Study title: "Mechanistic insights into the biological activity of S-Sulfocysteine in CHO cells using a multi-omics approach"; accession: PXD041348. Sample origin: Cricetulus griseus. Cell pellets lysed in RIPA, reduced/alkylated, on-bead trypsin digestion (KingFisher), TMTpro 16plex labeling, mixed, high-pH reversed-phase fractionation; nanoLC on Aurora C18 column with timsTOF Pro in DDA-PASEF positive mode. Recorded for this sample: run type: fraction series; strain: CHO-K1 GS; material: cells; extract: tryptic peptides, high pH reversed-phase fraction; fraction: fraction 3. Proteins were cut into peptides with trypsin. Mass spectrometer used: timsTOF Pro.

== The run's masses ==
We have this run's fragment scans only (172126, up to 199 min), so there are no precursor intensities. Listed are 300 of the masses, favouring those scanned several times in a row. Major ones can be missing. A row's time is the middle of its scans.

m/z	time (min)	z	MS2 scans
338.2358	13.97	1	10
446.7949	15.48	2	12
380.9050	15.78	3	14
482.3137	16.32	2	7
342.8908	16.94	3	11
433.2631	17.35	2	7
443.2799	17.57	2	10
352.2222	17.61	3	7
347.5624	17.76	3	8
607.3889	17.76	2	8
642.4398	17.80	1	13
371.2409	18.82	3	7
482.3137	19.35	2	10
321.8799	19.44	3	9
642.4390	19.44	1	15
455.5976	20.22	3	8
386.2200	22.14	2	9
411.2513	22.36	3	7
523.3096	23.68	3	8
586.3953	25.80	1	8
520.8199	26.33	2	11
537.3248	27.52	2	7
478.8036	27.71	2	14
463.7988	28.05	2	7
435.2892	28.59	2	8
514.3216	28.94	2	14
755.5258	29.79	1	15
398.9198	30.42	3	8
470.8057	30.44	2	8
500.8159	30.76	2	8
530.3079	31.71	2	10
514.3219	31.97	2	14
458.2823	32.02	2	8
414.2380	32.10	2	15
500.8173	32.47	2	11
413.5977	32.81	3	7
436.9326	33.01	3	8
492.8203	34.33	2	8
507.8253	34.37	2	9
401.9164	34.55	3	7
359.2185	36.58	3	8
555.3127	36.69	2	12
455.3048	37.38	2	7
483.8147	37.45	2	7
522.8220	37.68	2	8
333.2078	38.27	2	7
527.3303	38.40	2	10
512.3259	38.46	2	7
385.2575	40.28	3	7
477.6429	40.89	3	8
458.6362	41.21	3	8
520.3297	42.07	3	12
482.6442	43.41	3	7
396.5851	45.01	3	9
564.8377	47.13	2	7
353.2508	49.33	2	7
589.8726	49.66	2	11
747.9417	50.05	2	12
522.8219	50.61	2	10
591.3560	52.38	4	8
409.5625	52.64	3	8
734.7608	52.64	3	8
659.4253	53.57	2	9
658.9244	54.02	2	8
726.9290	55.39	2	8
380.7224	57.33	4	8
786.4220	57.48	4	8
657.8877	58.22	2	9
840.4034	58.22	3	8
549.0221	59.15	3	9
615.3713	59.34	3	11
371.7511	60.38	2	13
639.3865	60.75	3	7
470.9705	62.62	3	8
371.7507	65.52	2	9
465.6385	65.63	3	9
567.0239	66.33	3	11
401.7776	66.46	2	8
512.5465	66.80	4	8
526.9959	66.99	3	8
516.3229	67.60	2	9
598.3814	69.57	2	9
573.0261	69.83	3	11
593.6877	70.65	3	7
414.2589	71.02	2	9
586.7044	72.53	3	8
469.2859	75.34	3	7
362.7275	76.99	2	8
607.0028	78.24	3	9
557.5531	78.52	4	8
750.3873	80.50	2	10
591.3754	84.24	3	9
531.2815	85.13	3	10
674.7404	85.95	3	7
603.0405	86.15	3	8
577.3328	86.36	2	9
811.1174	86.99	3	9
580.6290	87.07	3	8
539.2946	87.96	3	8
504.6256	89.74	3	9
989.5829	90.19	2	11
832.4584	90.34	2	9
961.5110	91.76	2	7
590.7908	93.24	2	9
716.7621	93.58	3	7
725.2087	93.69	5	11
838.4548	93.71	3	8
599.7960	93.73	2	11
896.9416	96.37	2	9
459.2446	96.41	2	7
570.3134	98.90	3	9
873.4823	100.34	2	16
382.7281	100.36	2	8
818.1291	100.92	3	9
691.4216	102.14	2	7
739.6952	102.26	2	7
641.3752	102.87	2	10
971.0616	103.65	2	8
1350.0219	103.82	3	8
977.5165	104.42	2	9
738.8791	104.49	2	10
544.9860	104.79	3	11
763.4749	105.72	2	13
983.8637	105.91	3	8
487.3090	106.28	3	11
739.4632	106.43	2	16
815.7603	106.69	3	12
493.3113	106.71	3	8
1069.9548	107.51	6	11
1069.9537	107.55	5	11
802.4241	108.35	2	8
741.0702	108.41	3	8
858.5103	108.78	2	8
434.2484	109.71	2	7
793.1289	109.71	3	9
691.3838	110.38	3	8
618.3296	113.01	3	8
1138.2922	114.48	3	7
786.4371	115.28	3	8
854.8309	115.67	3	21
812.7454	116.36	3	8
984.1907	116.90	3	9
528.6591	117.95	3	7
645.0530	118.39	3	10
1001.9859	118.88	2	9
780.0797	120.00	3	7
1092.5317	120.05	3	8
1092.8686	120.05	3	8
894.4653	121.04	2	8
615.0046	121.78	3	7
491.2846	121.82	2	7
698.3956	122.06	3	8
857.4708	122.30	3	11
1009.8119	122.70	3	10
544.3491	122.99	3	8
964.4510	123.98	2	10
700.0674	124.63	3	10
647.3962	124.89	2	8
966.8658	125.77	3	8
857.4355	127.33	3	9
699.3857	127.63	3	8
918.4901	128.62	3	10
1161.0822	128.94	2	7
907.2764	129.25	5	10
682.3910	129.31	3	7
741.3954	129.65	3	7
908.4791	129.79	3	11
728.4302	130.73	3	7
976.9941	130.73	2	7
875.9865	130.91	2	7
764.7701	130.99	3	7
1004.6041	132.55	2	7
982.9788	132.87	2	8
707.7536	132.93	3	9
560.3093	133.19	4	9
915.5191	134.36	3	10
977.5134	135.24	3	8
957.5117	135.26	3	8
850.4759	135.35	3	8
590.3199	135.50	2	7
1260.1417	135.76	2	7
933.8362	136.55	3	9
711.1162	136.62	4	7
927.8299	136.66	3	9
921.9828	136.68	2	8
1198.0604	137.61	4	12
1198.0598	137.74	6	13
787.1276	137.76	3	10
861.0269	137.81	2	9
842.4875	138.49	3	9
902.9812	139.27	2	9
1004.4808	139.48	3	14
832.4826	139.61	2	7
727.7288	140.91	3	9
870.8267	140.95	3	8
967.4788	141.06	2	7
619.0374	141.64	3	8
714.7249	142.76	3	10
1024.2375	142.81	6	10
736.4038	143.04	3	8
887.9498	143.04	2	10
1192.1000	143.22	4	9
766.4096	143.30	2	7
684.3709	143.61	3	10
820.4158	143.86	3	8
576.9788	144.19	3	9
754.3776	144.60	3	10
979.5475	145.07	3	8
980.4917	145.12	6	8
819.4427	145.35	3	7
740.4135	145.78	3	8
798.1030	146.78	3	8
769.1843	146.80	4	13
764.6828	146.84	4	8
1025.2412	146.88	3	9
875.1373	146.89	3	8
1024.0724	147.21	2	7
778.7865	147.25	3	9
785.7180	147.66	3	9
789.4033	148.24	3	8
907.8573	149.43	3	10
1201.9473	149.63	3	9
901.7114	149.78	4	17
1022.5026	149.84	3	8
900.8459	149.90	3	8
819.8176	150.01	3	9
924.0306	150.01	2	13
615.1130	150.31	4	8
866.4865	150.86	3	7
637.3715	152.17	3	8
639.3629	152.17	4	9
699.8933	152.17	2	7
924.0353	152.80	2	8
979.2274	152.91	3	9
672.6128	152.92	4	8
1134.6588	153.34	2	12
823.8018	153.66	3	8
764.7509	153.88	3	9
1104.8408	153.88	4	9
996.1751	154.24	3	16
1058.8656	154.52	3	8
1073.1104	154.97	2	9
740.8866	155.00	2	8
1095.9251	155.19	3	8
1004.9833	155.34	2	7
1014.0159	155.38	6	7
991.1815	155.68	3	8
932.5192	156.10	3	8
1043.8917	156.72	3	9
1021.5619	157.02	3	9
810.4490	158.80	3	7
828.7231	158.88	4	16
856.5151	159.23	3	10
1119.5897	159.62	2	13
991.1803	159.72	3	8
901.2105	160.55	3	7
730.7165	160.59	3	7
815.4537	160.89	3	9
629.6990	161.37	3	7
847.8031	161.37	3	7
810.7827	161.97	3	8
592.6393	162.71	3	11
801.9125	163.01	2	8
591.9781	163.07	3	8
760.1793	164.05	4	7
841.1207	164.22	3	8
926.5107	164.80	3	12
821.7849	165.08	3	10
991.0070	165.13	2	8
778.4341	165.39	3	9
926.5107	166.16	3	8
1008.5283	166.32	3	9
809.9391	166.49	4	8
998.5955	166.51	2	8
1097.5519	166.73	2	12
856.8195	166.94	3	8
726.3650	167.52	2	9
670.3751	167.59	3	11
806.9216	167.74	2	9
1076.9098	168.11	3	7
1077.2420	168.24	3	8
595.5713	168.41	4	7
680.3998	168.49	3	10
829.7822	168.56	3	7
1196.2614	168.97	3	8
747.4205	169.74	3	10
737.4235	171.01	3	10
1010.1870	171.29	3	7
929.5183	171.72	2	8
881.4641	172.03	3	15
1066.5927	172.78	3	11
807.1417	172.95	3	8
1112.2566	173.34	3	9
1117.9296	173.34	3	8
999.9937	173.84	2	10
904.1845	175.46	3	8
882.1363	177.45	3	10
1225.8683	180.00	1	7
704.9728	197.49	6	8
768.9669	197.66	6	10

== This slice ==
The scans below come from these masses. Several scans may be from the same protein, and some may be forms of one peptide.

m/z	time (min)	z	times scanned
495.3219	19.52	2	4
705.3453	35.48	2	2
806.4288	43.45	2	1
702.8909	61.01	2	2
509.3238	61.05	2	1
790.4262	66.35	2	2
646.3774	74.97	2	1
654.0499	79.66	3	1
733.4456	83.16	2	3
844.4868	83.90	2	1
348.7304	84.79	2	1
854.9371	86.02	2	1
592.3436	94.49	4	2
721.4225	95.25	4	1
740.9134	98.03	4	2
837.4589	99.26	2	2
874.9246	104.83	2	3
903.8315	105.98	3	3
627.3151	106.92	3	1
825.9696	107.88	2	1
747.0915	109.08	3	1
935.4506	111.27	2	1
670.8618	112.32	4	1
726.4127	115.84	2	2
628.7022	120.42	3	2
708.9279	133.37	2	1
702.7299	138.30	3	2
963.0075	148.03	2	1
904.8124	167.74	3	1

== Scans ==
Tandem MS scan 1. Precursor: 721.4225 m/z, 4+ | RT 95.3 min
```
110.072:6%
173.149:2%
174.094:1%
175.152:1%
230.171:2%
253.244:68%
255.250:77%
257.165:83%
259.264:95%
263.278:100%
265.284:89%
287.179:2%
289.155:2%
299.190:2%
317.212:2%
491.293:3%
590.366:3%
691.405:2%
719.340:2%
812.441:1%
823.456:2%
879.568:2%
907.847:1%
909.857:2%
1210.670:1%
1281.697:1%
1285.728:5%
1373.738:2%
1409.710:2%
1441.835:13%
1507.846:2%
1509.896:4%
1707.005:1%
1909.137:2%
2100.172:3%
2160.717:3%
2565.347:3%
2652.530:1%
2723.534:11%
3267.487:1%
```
Identified fragments: -
Candidate: unassigned

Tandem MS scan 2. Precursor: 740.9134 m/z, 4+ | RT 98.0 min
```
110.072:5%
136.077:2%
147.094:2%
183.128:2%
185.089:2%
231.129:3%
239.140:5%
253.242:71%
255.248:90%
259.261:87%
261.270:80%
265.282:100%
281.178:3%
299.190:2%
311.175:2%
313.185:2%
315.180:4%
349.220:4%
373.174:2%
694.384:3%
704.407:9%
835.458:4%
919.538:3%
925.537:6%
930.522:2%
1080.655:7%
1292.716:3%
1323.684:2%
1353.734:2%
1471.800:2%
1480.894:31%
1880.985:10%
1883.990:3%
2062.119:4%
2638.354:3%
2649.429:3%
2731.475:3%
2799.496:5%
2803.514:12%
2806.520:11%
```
Identified fragments: 704.41 = y6+; 1880.99 = y14+; 1080.66 = b4+; 1292.72 = b6+ +PD
Candidate: (+304.21)-VK(+304.21)EDPDQGESMK(+304.21)PLTFAR
Chance of being right: 60%
Alternative assignments: another sequence or form, 40%
From: Glycosyltransferase 8 domain-containing protein 1 (Glt8d1, A0A9J7F1L5), if the peptide is right

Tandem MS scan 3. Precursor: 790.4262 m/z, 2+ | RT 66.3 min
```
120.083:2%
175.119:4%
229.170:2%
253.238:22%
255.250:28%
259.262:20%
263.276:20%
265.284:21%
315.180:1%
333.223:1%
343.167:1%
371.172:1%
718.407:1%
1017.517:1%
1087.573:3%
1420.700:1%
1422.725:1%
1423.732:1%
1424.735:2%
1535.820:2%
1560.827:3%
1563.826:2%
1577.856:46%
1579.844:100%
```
Identified fragments: 175.12 = y1+ +R; 1087.57 = y9+; 718.41 = b4+; 1017.52 = b7+ +QNG; 1579.84 = parent+; 120.08 = imm. F
Candidate: (+304.21)-STPQQNGQLFR
Chance of being right: 80%
Alternative assignments: another sequence or form, 20%
From: a variant or close relative of Drebrin (H671_3g8828, A0A061IAS8), if the peptide is right

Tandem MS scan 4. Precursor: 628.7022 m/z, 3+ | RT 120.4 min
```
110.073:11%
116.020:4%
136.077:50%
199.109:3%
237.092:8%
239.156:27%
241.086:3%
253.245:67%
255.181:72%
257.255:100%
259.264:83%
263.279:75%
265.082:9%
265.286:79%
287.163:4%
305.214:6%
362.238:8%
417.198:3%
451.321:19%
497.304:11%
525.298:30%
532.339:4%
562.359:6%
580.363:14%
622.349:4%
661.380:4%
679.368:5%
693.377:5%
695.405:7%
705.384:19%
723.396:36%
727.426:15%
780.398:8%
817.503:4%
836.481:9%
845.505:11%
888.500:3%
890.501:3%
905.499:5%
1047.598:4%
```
Identified fragments: 451.32 = y1+ +K(+304.21); 693.38 = b4+; 780.40 = b5+ +S; 562.36 = y2-NH3+; 305.21 = cleaved tag
Candidate: (+304.21)-ASTESLAEVLQK(+304.21)
Chance of being right: 90%
From: All-trans-retinol 13,14-reductase (I79_012883, G3HPZ7)
Likely co-fragmented peptide: (+304.21)-GYPTIC(+57.02)YFEK(+304.21) (3+, m/z 629.34): 525.30 = b2+; 580.36 = y2+; 622.35 = b3+; 723.40 = b4+; 727.43 = y3+; 836.48 = b5+

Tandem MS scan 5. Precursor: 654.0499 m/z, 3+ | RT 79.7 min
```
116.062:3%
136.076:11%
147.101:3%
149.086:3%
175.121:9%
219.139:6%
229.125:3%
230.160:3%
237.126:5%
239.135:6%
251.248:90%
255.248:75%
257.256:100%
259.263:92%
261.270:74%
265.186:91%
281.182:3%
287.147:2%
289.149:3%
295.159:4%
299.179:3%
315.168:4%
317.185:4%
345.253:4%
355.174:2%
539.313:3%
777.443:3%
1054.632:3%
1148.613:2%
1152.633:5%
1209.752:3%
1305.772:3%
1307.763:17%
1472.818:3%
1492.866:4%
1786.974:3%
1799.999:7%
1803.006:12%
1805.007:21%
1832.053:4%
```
Identified fragments: 175.12 = y1+ +R; 777.44 = y7+; 1209.75 = y8+ +K(+304.21); 1492.87 = y11+ +APD; 539.31 = b2+ +(+304.21)-YA; 1472.82 = b8+; 1307.76 = y9-NH3+; 136.08 = imm. Y
Candidate: (+304.21)-YAPDK(+304.21)TSTVLTR
Chance of being right: 90%
From: Drebrin (H671_3g8828, A0A061IAS8)

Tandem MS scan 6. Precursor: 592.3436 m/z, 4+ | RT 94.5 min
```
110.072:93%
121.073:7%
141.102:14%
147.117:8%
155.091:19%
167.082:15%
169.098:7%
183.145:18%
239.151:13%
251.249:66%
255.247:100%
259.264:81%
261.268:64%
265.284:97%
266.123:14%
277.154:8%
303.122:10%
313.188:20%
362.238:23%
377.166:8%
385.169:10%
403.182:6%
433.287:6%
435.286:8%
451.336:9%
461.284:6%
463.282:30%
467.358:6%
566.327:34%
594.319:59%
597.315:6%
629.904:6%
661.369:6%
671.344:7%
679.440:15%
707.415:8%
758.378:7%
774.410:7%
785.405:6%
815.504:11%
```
Identified fragments: 815.50 = y4+; 362.24 = b1+ +(+304.21)-G; 463.28 = b2+ +T; 594.32 = b3+ +M; 707.42 = b4+ +I; 435.29 = a2+; 566.33 = a3+; 385.17 = int PSEA; 403.18 = int HHQ; 461.28 = int PLLH; 110.07 = imm. H
Candidate: (+304.21)-GTMIPSEAPLLHHQVK(+304.21)
Chance of being right: 35%
Alternative assignments: another sequence or form, 65%
From: Large ribosomal subunit protein uL24m (Mrpl24, G3HG71), if the peptide is right

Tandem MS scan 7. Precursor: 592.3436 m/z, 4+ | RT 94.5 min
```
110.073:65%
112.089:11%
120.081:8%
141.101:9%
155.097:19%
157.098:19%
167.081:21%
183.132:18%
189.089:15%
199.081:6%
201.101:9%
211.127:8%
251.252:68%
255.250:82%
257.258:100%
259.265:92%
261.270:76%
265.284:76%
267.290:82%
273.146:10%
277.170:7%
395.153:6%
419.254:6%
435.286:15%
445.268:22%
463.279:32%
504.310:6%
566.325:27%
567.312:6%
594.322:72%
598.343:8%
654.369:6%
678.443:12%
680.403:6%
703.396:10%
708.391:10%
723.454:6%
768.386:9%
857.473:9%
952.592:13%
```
Identified fragments: -
Candidate: no reliable match

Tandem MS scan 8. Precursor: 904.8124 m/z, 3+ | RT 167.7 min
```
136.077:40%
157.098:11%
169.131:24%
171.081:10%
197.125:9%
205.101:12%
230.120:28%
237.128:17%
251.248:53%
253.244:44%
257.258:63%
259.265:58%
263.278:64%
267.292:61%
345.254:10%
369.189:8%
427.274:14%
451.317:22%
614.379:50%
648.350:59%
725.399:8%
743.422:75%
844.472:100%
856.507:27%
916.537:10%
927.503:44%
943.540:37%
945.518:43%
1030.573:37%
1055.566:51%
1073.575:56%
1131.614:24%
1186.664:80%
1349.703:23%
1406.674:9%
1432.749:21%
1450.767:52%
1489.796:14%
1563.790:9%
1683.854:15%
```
Identified fragments: 451.32 = y1+ +K(+304.21); 614.38 = y2+ +Y; 743.42 = y3+ +E; 856.51 = y4+ +L; 943.54 = y5+ +S; 1030.57 = y6+ +S; 1131.61 = y7+ +T; 648.35 = b3+ +(+304.21)-EVD; 844.47 = b5+ +PV; 945.52 = b6+ +T; 1073.58 = b7+ +Q; 1186.66 = b8+ +L; 1349.70 = b9+ +Y; 1450.77 = b10+ +T; 927.50 = b6-H2O+; 1055.57 = b7-H2O+; 1432.75 = b10-H2O+; 1563.79 = b11-H2O+; 136.08 = imm. Y
Candidate: (+304.21)-EVDPVTQLYTMTSSLEYK(+304.21)
Chance of being right: 99%
From: CD166 antigen (Alcam, G3HRF8)

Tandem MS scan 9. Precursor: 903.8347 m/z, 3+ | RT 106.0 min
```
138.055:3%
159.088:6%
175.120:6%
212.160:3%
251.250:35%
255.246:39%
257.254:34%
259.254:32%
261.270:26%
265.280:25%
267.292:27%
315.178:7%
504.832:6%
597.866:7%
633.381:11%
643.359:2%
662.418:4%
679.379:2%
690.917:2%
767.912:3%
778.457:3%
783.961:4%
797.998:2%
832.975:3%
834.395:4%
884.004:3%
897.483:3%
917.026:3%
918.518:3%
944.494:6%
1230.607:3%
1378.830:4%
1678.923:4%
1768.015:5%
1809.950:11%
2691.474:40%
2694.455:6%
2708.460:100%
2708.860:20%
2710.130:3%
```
Identified fragments: 175.12 = y1+ +R; 944.49 = y9+; 1230.61 = y12+ +NAT; 597.87 = b5++; 633.38 = b6++ +A; 1378.83 = b7+ +I; 832.98 = b10++ +TNA; 918.52 = b12-NH3++
Candidate: (+304.21)-K(+304.21)EAAWAITNATSGGTPEQIR
Chance of being right: 90%
From: Importin subunit alpha-7 isoform X1 (Kpna6, A0A9J7JFG3)

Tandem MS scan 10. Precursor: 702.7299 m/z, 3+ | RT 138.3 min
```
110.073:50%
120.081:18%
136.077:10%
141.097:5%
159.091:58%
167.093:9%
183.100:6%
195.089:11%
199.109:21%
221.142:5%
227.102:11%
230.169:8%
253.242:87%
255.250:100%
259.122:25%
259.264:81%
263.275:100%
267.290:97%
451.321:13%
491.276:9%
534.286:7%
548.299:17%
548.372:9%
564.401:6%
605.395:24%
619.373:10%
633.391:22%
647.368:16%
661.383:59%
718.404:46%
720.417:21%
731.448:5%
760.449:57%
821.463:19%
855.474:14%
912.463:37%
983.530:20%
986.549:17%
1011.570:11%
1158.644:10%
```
Identified fragments: 451.32 = y1+ +K(+304.21); 548.37 = y2+ +P; 605.40 = y3+ +G; 720.42 = y4+ +D; 821.46 = y5+ +T; 491.28 = b2+ +(+304.21)-AD; 548.30 = b3+ +G; 661.38 = b4+ +I; 760.45 = b5+ +V; 986.55 = b7+ +PE; 633.39 = a4+; 159.09 = imm. W
Candidate: (+304.21)-ADGIVPEIWTDGPK(+304.21)
Chance of being right: 99%
From: Large ribosomal subunit protein uL24m (Mrpl24, G3HG71)

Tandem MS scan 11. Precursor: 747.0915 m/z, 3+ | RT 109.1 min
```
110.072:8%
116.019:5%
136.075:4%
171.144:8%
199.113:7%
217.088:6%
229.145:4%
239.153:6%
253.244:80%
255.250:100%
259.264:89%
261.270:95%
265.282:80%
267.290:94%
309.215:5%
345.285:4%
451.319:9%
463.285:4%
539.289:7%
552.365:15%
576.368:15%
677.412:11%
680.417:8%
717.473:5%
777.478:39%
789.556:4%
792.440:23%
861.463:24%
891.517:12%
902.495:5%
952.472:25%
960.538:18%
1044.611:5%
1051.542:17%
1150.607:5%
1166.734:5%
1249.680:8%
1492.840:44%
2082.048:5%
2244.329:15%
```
Identified fragments: 451.32 = y1+ +K(+304.21); 552.37 = y2+ +T; 680.42 = y3+ +Q; 777.48 = y4+ +P; 891.52 = y5+ +N; 463.29 = b2+ +(+304.21)-GT; 576.37 = b3+ +L; 677.41 = b4+ +T; 792.44 = b5+ +D; 952.47 = b6+ +C(+57.02); 1051.54 = b7+ +V; 1150.61 = b8+ +V; 1249.68 = b9+ +V
Candidate: (+304.21)-GTLTDC(+57.02)VVVVNPQTK(+304.21)
Chance of being right: 99%
From: Heterogeneous nuclear ribonucleoprotein A0 (A0A8C2LJU2)

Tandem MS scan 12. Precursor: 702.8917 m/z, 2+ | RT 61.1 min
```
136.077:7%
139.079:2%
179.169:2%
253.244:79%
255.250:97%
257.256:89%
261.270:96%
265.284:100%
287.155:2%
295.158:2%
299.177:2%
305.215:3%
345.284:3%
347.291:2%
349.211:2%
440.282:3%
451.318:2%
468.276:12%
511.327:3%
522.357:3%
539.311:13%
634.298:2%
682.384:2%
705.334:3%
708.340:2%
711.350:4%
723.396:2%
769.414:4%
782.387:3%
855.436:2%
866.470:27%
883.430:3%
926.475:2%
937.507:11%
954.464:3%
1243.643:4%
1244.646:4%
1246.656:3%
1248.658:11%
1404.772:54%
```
Identified fragments: 451.32 = y1+ +K(+304.21); 522.36 = y2+ +A; 682.38 = y3+ +C(+57.02); 769.41 = y4+ +S; 866.47 = y5+ +P; 937.51 = y6+ +A; 468.28 = b1+ +(+304.21)-Y; 539.31 = b2+ +A; 723.40 = b4+ +PS; 883.43 = b5+ +C(+57.02); 954.46 = b6+ +A; 440.28 = a1+; 855.44 = a5+; 926.48 = a6+; 1404.77 = parent+; 136.08 = imm. Y; 305.22 = cleaved tag
Candidate: (+304.21)-YAPSC(+57.02)AK(+304.21)
Chance of being right: 90%
From: Drebrin (H671_3g8828, A0A061IAS8)

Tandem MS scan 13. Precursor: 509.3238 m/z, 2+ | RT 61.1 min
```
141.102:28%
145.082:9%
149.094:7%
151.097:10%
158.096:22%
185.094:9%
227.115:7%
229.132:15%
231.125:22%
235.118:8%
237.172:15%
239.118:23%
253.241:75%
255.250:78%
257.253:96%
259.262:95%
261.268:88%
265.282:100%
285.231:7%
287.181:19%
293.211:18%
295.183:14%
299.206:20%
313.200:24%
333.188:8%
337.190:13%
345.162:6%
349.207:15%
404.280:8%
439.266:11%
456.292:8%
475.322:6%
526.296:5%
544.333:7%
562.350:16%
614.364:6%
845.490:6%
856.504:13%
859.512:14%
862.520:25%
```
Identified fragments: 456.29 = y4+; 614.36 = y6+ +AS; 404.28 = b1+ +(+304.21)-V; 475.32 = b2+ +A; 562.35 = b3+ +S; 439.27 = y4-NH3+; 526.30 = y5-NH3+; 544.33 = b3-H2O+
Candidate: (+304.21)-VASPALR
Chance of being right: 35%
Alternative assignments: another sequence or form, 65%
From: Importin subunit alpha-7 isoform X1 (Kpna6, A0A9J7JFG3), if the peptide is right

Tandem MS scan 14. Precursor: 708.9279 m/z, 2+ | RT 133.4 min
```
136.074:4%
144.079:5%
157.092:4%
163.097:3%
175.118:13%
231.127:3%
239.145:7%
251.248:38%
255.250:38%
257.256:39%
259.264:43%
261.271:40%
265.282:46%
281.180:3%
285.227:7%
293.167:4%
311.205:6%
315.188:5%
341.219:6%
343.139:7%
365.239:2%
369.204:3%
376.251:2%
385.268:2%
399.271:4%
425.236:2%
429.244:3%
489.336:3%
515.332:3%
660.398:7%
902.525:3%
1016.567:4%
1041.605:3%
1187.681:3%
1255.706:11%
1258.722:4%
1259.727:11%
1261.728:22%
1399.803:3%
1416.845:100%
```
Identified fragments: 175.12 = y1+ +R; 515.33 = y4+ +NIL; 1041.61 = y9+; 376.25 = b1+ +(+304.21)-A; 489.34 = b2+ +L; 660.40 = b4+ +NG; 902.53 = b6+ +LE; 1016.57 = b7+ +N; 1416.85 = parent+
Candidate: (+304.21)-ALNGLENILR
Chance of being right: 80%
Alternative assignments: another sequence or form, 20%
From: Importin subunit alpha-7 isoform X1 (Kpna6, A0A9J7JFG3), if the peptide is right

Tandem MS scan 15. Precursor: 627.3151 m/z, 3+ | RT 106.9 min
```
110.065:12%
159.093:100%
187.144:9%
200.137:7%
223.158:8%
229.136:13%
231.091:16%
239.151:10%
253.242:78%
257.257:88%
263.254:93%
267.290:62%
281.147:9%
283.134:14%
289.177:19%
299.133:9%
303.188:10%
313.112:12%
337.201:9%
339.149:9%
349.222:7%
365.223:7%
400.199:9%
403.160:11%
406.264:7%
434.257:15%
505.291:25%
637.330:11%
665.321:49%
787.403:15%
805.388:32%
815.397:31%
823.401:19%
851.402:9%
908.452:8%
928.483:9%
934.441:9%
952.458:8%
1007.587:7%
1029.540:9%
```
Identified fragments: 400.20 = y4+; 815.40 = y8+; 928.48 = y9+ +I; 1029.54 = y10+ +T; 434.26 = b1+ +(+304.21)-E; 505.29 = b2+ +A; 665.32 = b3+ +C(+57.02); 851.40 = b4+ +W; 952.46 = b5+ +T; 934.44 = b5-H2O+; 406.26 = a1+; 637.33 = a3+; 159.09 = imm. W
Candidate: (+304.21)-EAC(+57.02)WTISNITAGN(-17.03)R
Chance of being right: 50%
Alternative assignments: (+304.21)-EAC(+57.02)WTISN(-17.03)ITAGNR, 20%; another sequence or form, 30%
From: Importin subunit alpha-7 isoform X1 (Kpna6, A0A9J7JFG3), if the peptide is right

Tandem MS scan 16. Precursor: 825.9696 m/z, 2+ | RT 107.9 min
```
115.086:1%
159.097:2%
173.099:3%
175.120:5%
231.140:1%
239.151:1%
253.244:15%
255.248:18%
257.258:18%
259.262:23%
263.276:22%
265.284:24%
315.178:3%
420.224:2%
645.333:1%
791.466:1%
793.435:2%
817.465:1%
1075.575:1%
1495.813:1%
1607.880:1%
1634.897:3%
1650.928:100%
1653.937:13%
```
Identified fragments: 175.12 = y1+ +R; 420.22 = y4+ +STG; 1075.58 = y10+; 791.47 = b5+; 315.18 = y3-H2O+; 817.47 = parent-NH3++; 1650.93 = parent+
Candidate: (+304.21)-ATVQSVLLDSTGR
Chance of being right: 90%
From: All-trans-retinol 13,14-reductase (I79_012883, G3HPZ7)

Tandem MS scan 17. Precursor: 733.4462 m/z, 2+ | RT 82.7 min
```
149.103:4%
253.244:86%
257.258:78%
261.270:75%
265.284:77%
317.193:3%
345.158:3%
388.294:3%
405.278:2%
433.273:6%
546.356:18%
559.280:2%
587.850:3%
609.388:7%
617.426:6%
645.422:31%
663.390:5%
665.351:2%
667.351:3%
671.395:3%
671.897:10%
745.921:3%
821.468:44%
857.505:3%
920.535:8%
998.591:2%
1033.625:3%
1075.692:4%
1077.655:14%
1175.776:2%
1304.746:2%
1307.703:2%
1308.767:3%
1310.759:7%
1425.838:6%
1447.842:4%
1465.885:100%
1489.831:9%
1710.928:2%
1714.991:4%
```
Identified fragments: 609.39 = y3+ +ASK(+304.21); 821.47 = y5+ +PD; 920.54 = y6+ +V; 1033.63 = y7+ +L; 433.27 = b1+ +(+304.21)-Q; 546.36 = b2+ +L; 645.42 = b3+ +V; 857.51 = b5+ +PD; 405.28 = a1+; 617.43 = a3+; 1465.89 = parent+
Candidate: (+304.21)-QLVPDASK(+304.21)
Chance of being right: 95%
From: Drebrin (H671_3g8828, A0A061IAS8)

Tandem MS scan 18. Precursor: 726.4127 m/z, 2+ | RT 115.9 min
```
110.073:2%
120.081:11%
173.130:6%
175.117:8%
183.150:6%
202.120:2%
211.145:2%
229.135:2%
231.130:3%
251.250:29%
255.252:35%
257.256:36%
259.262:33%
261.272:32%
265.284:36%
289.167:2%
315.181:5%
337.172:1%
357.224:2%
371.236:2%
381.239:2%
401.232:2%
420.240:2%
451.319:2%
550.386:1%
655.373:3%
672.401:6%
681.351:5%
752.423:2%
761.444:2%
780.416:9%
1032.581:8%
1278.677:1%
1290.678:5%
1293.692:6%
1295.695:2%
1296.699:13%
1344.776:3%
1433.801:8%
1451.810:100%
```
Identified fragments: 175.12 = y1+ +R; 672.40 = y6+; 1032.58 = y9+ +FNV; 420.24 = b1+ +(+304.21)-D; 681.35 = b3+ +FN; 780.42 = b4+ +V; 357.22 = y3-H2O+; 655.37 = y6-NH3+; 752.42 = a4+; 1451.81 = parent+; 120.08 = imm. F
Candidate: (+304.21)-DFNVPLSISR
Chance of being right: 90%
From: Drebrin (H671_3g8828, A0A061IAS8)

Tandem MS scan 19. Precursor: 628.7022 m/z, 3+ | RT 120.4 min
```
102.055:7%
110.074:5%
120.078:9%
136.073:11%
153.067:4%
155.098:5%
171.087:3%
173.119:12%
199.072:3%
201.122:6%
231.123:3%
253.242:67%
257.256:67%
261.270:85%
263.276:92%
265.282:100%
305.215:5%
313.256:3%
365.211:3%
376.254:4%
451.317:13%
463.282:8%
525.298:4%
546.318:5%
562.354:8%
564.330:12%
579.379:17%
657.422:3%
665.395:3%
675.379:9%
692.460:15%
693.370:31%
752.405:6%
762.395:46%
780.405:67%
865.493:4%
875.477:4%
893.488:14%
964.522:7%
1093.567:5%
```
Same precursor as scan 4 and at about the same time. The peaks in common include scan 4's b4+, b5+ and y1+.
Identified fragments: 451.32 = y1+ +K(+304.21); 579.38 = y2+ +Q; 692.46 = y3+ +L; 376.25 = b1+ +(+304.21)-A; 463.28 = b2+ +S; 564.33 = b3+ +T; 693.37 = b4+ +E; 780.41 = b5+ +S; 893.49 = b6+ +L; 964.52 = b7+ +A; 1093.57 = b8+ +E; 562.35 = y2-NH3+; 546.32 = b3-H2O+; 762.40 = b5-H2O+; 875.48 = b6-H2O+; 752.41 = a5+; 865.49 = a6+; 102.06 = imm. E; 305.22 = cleaved tag
Candidate: (+304.21)-ASTESLAEVLQK(+304.21)
Chance of being right: 99%
From: All-trans-retinol 13,14-reductase (I79_012883, G3HPZ7)

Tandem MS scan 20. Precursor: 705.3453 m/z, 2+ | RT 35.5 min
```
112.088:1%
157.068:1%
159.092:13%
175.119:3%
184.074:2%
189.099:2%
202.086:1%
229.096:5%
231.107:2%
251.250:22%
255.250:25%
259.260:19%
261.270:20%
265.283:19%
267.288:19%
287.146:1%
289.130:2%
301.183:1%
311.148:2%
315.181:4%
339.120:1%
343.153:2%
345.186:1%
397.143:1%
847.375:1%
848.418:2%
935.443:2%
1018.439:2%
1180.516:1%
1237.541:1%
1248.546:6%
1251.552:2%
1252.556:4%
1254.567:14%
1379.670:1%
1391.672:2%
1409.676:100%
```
Identified fragments: 175.12 = y1+ +R; 847.38 = y10+; 1018.44 = y13+ +GGG; 848.42 = b9+; 935.44 = b10+ +S; 1409.68 = parent+; 159.09 = imm. W
Candidate: (+304.21)-SGGGGGGGGSWGGR
Chance of being right: 90%
From: Heterogeneous nuclear ribonucleoprotein A0 (A0A8C2LJU2)

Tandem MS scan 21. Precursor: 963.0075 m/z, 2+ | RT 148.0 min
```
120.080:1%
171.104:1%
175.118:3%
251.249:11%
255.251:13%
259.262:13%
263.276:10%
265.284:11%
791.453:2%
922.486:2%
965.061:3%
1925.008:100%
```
Identified fragments: 175.12 = y1+ +R; 922.49 = y8+; 791.45 = b5+; 1925.01 = parent+; 120.08 = imm. F
Candidate: (+304.21)-SGTLQPDAVLDFMAR
Chance of being right: 60%
Alternative assignments: another sequence or form, 40%
From: F-box and leucine-rich repeat protein 18 (A0A8C2QP25), if the peptide is right

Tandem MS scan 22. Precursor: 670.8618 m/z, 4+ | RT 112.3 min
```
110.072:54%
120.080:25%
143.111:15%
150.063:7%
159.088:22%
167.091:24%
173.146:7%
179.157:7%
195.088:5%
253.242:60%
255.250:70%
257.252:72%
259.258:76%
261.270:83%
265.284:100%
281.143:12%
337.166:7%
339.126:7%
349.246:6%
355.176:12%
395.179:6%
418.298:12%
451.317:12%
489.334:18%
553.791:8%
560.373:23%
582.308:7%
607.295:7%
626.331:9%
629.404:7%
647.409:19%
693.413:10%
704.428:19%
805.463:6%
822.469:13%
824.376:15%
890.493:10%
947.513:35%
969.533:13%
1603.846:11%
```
Identified fragments: 451.32 = y1+ +K(+304.21); 693.41 = y3+ +NQ; 822.47 = y4+ +E; 969.53 = y5+ +F; 553.79 = y6++ +H; 582.31 = y7++ +G; 418.30 = b1+ +(+304.21)-L; 489.33 = b2+ +A; 560.37 = b3+ +A; 647.41 = b4+ +S; 704.43 = b5+ +G; 890.49 = b7+ +EG; 947.51 = b8+ +G; 629.40 = b4-H2O+; 110.07 = imm. H; 120.08 = imm. F
Candidate: (+304.21)-LAASGEGGLQELSGHFENQK(+304.21)
Chance of being right: 99%
From: Drebrin (H671_3g8828, A0A061IAS8)

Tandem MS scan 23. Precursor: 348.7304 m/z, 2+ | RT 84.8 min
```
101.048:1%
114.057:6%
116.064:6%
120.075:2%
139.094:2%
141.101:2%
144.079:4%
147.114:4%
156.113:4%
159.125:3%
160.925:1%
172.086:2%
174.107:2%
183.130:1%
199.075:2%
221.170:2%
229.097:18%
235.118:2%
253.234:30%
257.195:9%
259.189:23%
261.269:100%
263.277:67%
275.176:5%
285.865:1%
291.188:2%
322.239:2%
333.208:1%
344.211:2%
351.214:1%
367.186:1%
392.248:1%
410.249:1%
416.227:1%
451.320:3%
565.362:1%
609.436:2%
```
Identified fragments: -
Candidate: unidentified

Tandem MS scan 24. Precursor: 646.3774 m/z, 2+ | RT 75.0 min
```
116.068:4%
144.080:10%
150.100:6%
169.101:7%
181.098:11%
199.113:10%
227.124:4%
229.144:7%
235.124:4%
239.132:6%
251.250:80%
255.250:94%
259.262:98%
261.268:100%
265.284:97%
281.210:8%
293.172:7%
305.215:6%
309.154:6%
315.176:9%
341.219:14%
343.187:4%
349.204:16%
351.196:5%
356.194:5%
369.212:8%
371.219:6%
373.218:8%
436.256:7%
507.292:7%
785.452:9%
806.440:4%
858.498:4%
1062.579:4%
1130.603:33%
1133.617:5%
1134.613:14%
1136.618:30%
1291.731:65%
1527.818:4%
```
Identified fragments: 373.22 = y3+ +PTR; 785.45 = y7+; 436.26 = b1+ +(+304.21)-M; 507.29 = b2+ +A; 806.44 = b5+ +PTT; 356.19 = y3-NH3+; 1291.73 = parent+; 305.22 = cleaved tag
Candidate: (+304.21)-MAPTTIPTR
Chance of being right: 90%
From: Drebrin (H671_3g8828, A0A061IAS8)

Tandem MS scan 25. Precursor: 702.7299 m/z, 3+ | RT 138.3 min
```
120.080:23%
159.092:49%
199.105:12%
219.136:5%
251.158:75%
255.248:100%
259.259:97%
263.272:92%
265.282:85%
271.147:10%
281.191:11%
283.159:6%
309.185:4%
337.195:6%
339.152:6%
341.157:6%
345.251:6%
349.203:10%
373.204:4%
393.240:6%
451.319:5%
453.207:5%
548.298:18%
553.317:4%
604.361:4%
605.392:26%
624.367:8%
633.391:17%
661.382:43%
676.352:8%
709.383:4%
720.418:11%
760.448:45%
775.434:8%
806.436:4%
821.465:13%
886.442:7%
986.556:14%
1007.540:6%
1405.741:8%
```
Same precursor as scan 10 and at about the same time. Recurring here: that scan's b3+, b4+, b5+, y1+, y3+, y4+ and y5+.
Identified fragments: 451.32 = y1+ +K(+304.21); 605.39 = y3+ +GP; 720.42 = y4+ +D; 821.47 = y5+ +T; 1007.54 = y6+ +W; 548.30 = b3+ +(+304.21)-ADG; 661.38 = b4+ +I; 760.45 = b5+ +V; 633.39 = a4+; 159.09 = imm. W
Candidate: (+304.21)-ADGIVPEIWTDGPK(+304.21)
Chance of being right: 99%
From: Large ribosomal subunit protein uL24m (Mrpl24, G3HG71)

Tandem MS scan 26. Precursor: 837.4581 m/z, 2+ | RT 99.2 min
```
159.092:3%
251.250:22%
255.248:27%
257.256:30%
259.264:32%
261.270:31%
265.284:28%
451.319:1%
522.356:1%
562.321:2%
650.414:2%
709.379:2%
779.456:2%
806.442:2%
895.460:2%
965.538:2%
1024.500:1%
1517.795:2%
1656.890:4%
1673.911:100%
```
Identified fragments: 451.32 = y1+ +K(+304.21); 522.36 = y2+ +A; 650.41 = y3+ +Q; 779.46 = y4+ +E; 965.54 = y5+ +W; 709.38 = b3+ +(+304.21)-EQF; 895.46 = b4+ +W; 1024.50 = b5+ +E; 1673.91 = parent+; 159.09 = imm. W
Candidate: (+304.21)-EQFWEQAK(+304.21)
Chance of being right: 90%
From: Drebrin (H671_3g8828, A0A061IAS8)

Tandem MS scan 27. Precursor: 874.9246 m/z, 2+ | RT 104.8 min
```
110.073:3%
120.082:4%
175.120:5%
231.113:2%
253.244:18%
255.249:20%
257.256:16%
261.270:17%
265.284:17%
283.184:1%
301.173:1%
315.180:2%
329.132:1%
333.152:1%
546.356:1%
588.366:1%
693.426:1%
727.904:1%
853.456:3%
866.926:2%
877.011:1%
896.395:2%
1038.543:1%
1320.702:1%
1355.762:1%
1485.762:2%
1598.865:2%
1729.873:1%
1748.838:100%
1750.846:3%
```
Identified fragments: 175.12 = y1+ +R; 896.40 = y7+; 546.36 = b3+ +(+304.21)-GAI; 693.43 = b4+ +F; 853.46 = b5+ +C(+57.02); 1748.84 = parent+; 120.08 = imm. F
Candidate: (+304.21)-GAIFC(+57.02)PSC(+57.02)YDVR
Chance of being right: 90%
From: Drebrin (H671_3g8828, A0A061IAS8)

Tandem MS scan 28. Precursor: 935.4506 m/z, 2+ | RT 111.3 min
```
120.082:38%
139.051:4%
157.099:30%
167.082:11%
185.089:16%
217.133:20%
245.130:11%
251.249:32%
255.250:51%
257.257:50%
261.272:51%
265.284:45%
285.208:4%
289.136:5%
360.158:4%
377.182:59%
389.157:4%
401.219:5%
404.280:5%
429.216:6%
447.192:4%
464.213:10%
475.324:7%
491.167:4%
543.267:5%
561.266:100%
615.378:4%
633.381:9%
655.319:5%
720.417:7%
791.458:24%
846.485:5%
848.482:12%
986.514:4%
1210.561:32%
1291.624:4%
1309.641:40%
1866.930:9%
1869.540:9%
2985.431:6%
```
Identified fragments: 377.18 = y3+ +PFN; 464.21 = y4+ +S; 561.27 = y5+ +P; 404.28 = b1+ +(+304.21)-V; 475.32 = b2+ +A; 633.38 = b4+ +SA; 720.42 = b5+ +S; 791.46 = b6+ +A; 848.48 = b7+ +G; 1210.56 = b10+ +SC(+57.02)D; 1309.64 = b11+ +V; 360.16 = y3-NH3+; 447.19 = y4-NH3+; 543.27 = y5-H2O+; 615.38 = b4-H2O+; 1291.62 = b11-H2O+; 217.13 = int PF-CO; 245.13 = int PF; 429.22 = int PSPF; 120.08 = imm. F
Candidate: (+304.21)-VASASAGSC(+57.02)DVPSPFN
Chance of being right: 99%
From: Drebrin (H671_3g8828, A0A061IAS8)

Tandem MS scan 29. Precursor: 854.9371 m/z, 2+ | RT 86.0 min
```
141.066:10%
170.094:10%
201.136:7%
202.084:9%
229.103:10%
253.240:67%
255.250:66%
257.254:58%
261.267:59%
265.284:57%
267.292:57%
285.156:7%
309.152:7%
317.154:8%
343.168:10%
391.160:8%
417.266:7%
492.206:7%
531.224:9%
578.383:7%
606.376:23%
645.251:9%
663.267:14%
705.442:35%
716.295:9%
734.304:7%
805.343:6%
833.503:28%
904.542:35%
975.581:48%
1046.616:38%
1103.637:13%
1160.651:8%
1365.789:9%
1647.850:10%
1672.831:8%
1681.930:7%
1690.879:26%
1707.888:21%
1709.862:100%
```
Identified fragments: 391.16 = y5+; 492.21 = y6+ +T; 663.27 = y9+ +GGG; 734.30 = y10+ +A; 805.34 = y11+ +A; 606.38 = b3+ +(+304.21)-TSI; 705.44 = b4+ +V; 833.50 = b5+ +Q; 904.54 = b6+ +A; 975.58 = b7+ +A; 1046.62 = b8+ +A; 1103.64 = b9+ +G; 1160.65 = b10+ +G; 202.08 = y2-H2O+; 531.22 = y7-H2O+; 645.25 = y9-H2O+; 716.30 = y10-H2O+; 578.38 = a3+
Candidate: (+304.21)-TSIVQAAAGGGTGGGSN
Chance of being right: 99%
From: Drebrin (H671_3g8828, A0A061IAS8)

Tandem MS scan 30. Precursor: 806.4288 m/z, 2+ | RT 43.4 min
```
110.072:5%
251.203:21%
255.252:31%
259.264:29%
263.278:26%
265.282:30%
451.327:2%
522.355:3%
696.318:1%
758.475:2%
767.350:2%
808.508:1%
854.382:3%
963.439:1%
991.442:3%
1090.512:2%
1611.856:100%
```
Identified fragments: 451.33 = y1+ +K(+304.21); 522.36 = y2+ +A; 758.48 = y4+ +HV; 696.32 = b3+ +(+304.21)-C(+57.02)AC(+57.02); 767.35 = b4+ +A; 854.38 = b5+ +S; 991.44 = b6+ +H; 1090.51 = b7+ +V; 1611.86 = parent+; 110.07 = imm. H
Candidate: (+304.21)-C(+57.02)AC(+57.02)ASHVAK(+304.21)
Chance of being right: 90%
From: Drebrin (H671_3g8828, A0A061IAS8)

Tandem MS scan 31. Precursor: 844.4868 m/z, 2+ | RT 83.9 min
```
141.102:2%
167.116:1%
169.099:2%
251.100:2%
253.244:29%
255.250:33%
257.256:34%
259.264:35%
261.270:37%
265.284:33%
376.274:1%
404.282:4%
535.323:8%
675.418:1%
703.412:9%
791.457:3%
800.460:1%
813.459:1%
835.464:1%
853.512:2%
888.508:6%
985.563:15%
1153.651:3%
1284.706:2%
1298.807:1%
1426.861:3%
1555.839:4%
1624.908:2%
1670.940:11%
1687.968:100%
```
Identified fragments: -
Candidate: unknown

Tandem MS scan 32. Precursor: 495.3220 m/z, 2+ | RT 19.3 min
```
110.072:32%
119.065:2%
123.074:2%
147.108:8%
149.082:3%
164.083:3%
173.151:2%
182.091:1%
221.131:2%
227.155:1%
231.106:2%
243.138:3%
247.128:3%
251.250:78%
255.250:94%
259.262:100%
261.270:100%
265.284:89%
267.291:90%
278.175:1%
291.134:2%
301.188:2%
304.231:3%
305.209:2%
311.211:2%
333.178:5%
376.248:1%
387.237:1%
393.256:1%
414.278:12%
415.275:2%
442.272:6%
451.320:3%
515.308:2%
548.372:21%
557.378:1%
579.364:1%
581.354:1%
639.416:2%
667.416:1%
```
Identified fragments: -
Candidate: none found

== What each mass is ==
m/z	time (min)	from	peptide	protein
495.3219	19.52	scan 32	no label	-
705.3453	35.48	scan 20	(+304.21)-SGGGGGGGGSWGGR	Heterogeneous nuclear ribonucleoprotein A0 (A0A8C2LJU2)
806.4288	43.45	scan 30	(+304.21)-C(+57.02)AC(+57.02)ASHVAK(+304.21)	Drebrin (A0A061IAS8)
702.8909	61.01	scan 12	(+304.21)-YAPSC(+57.02)AK(+304.21)	Drebrin (A0A061IAS8)
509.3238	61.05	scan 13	(+304.21)-VASPALR (only a guess)	Kpna6, if the peptide is right
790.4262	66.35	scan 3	(+304.21)-STPQQNGQLFR (uncertain)	a variant or close relative of Drebrin (A0A061IAS8), if the peptide is right
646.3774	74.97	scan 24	(+304.21)-MAPTTIPTR	Drebrin (A0A061IAS8)
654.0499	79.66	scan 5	(+304.21)-YAPDK(+304.21)TSTVLTR	Drebrin (A0A061IAS8)
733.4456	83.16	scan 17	(+304.21)-QLVPDASK(+304.21)	Drebrin (A0A061IAS8)
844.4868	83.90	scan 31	no label	-
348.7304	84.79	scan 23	no label	-
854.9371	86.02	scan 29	(+304.21)-TSIVQAAAGGGTGGGSN	Drebrin (A0A061IAS8)
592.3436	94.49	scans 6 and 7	(+304.21)-GTMIPSEAPLLHHQVK(+304.21) (only a guess)	Mrpl24, if the peptide is right
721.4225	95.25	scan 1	no label	-
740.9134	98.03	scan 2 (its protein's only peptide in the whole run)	(+304.21)-VK(+304.21)EDPDQGESMK(+304.21)PLTFAR (uncertain)	Glt8d1, if the peptide is right (rests on one peptide)
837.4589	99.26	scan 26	(+304.21)-EQFWEQAK(+304.21)	Drebrin (A0A061IAS8)
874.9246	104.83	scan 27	(+304.21)-GAIFC(+57.02)PSC(+57.02)YDVR	Drebrin (A0A061IAS8)
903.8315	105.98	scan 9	(+304.21)-K(+304.21)EAAWAITNATSGGTPEQIR	Kpna6
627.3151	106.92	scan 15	(+304.21)-EAC(+57.02)WTISNITAGN(-17.03)R (uncertain)	Kpna6, if the peptide is right
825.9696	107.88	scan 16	(+304.21)-ATVQSVLLDSTGR	All-trans-retinol 13,14-reductase (G3HPZ7)
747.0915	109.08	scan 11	(+304.21)-GTLTDC(+57.02)VVVVNPQTK(+304.21)	Heterogeneous nuclear ribonucleoprotein A0 (A0A8C2LJU2)
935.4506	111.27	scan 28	(+304.21)-VASASAGSC(+57.02)DVPSPFN	Drebrin (A0A061IAS8)
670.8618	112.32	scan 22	(+304.21)-LAASGEGGLQELSGHFENQK(+304.21)	Drebrin (A0A061IAS8)
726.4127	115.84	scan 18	(+304.21)-DFNVPLSISR	Drebrin (A0A061IAS8)
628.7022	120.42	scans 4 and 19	(+304.21)-ASTESLAEVLQK(+304.21)	All-trans-retinol 13,14-reductase (G3HPZ7)
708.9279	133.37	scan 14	(+304.21)-ALNGLENILR (uncertain)	Kpna6, if the peptide is right
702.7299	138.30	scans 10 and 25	(+304.21)-ADGIVPEIWTDGPK(+304.21)	Mrpl24
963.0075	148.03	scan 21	(+304.21)-SGTLQPDAVLDFMAR (uncertain)	F-box and leucine-rich repeat protein 18 (A0A8C2QP25), if the peptide is right
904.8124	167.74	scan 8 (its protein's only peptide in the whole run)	(+304.21)-EVDPVTQLYTMTSSLEYK(+304.21)	Alcam (rests on one peptide)

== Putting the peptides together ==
- Scans 4, 16 and 19: 2 peptides of All-trans-retinol 13,14-reductase (I79_012883, G3HPZ7). These scans cover residues 265-276 and 346-358 of its 638 residues.
- Scans 5, 12, 17, 18, 22, 24, 26, 27, 28, 29 and 30: 11 peptides of Drebrin (H671_3g8828, A0A061IAS8). These scans cover residues 23-32, 154-161, 253-264, 278-294, 344-362, 485-504, 538-546, 620-627, 742-757 and 770-778 of its 1102 residues. Scan 3 may belong here too.
- Scans 11 and 20: 2 peptides of Heterogeneous nuclear ribonucleoprotein A0 (A0A8C2LJU2). These scans cover residues 31-45 and 268-281 of its 304 residues.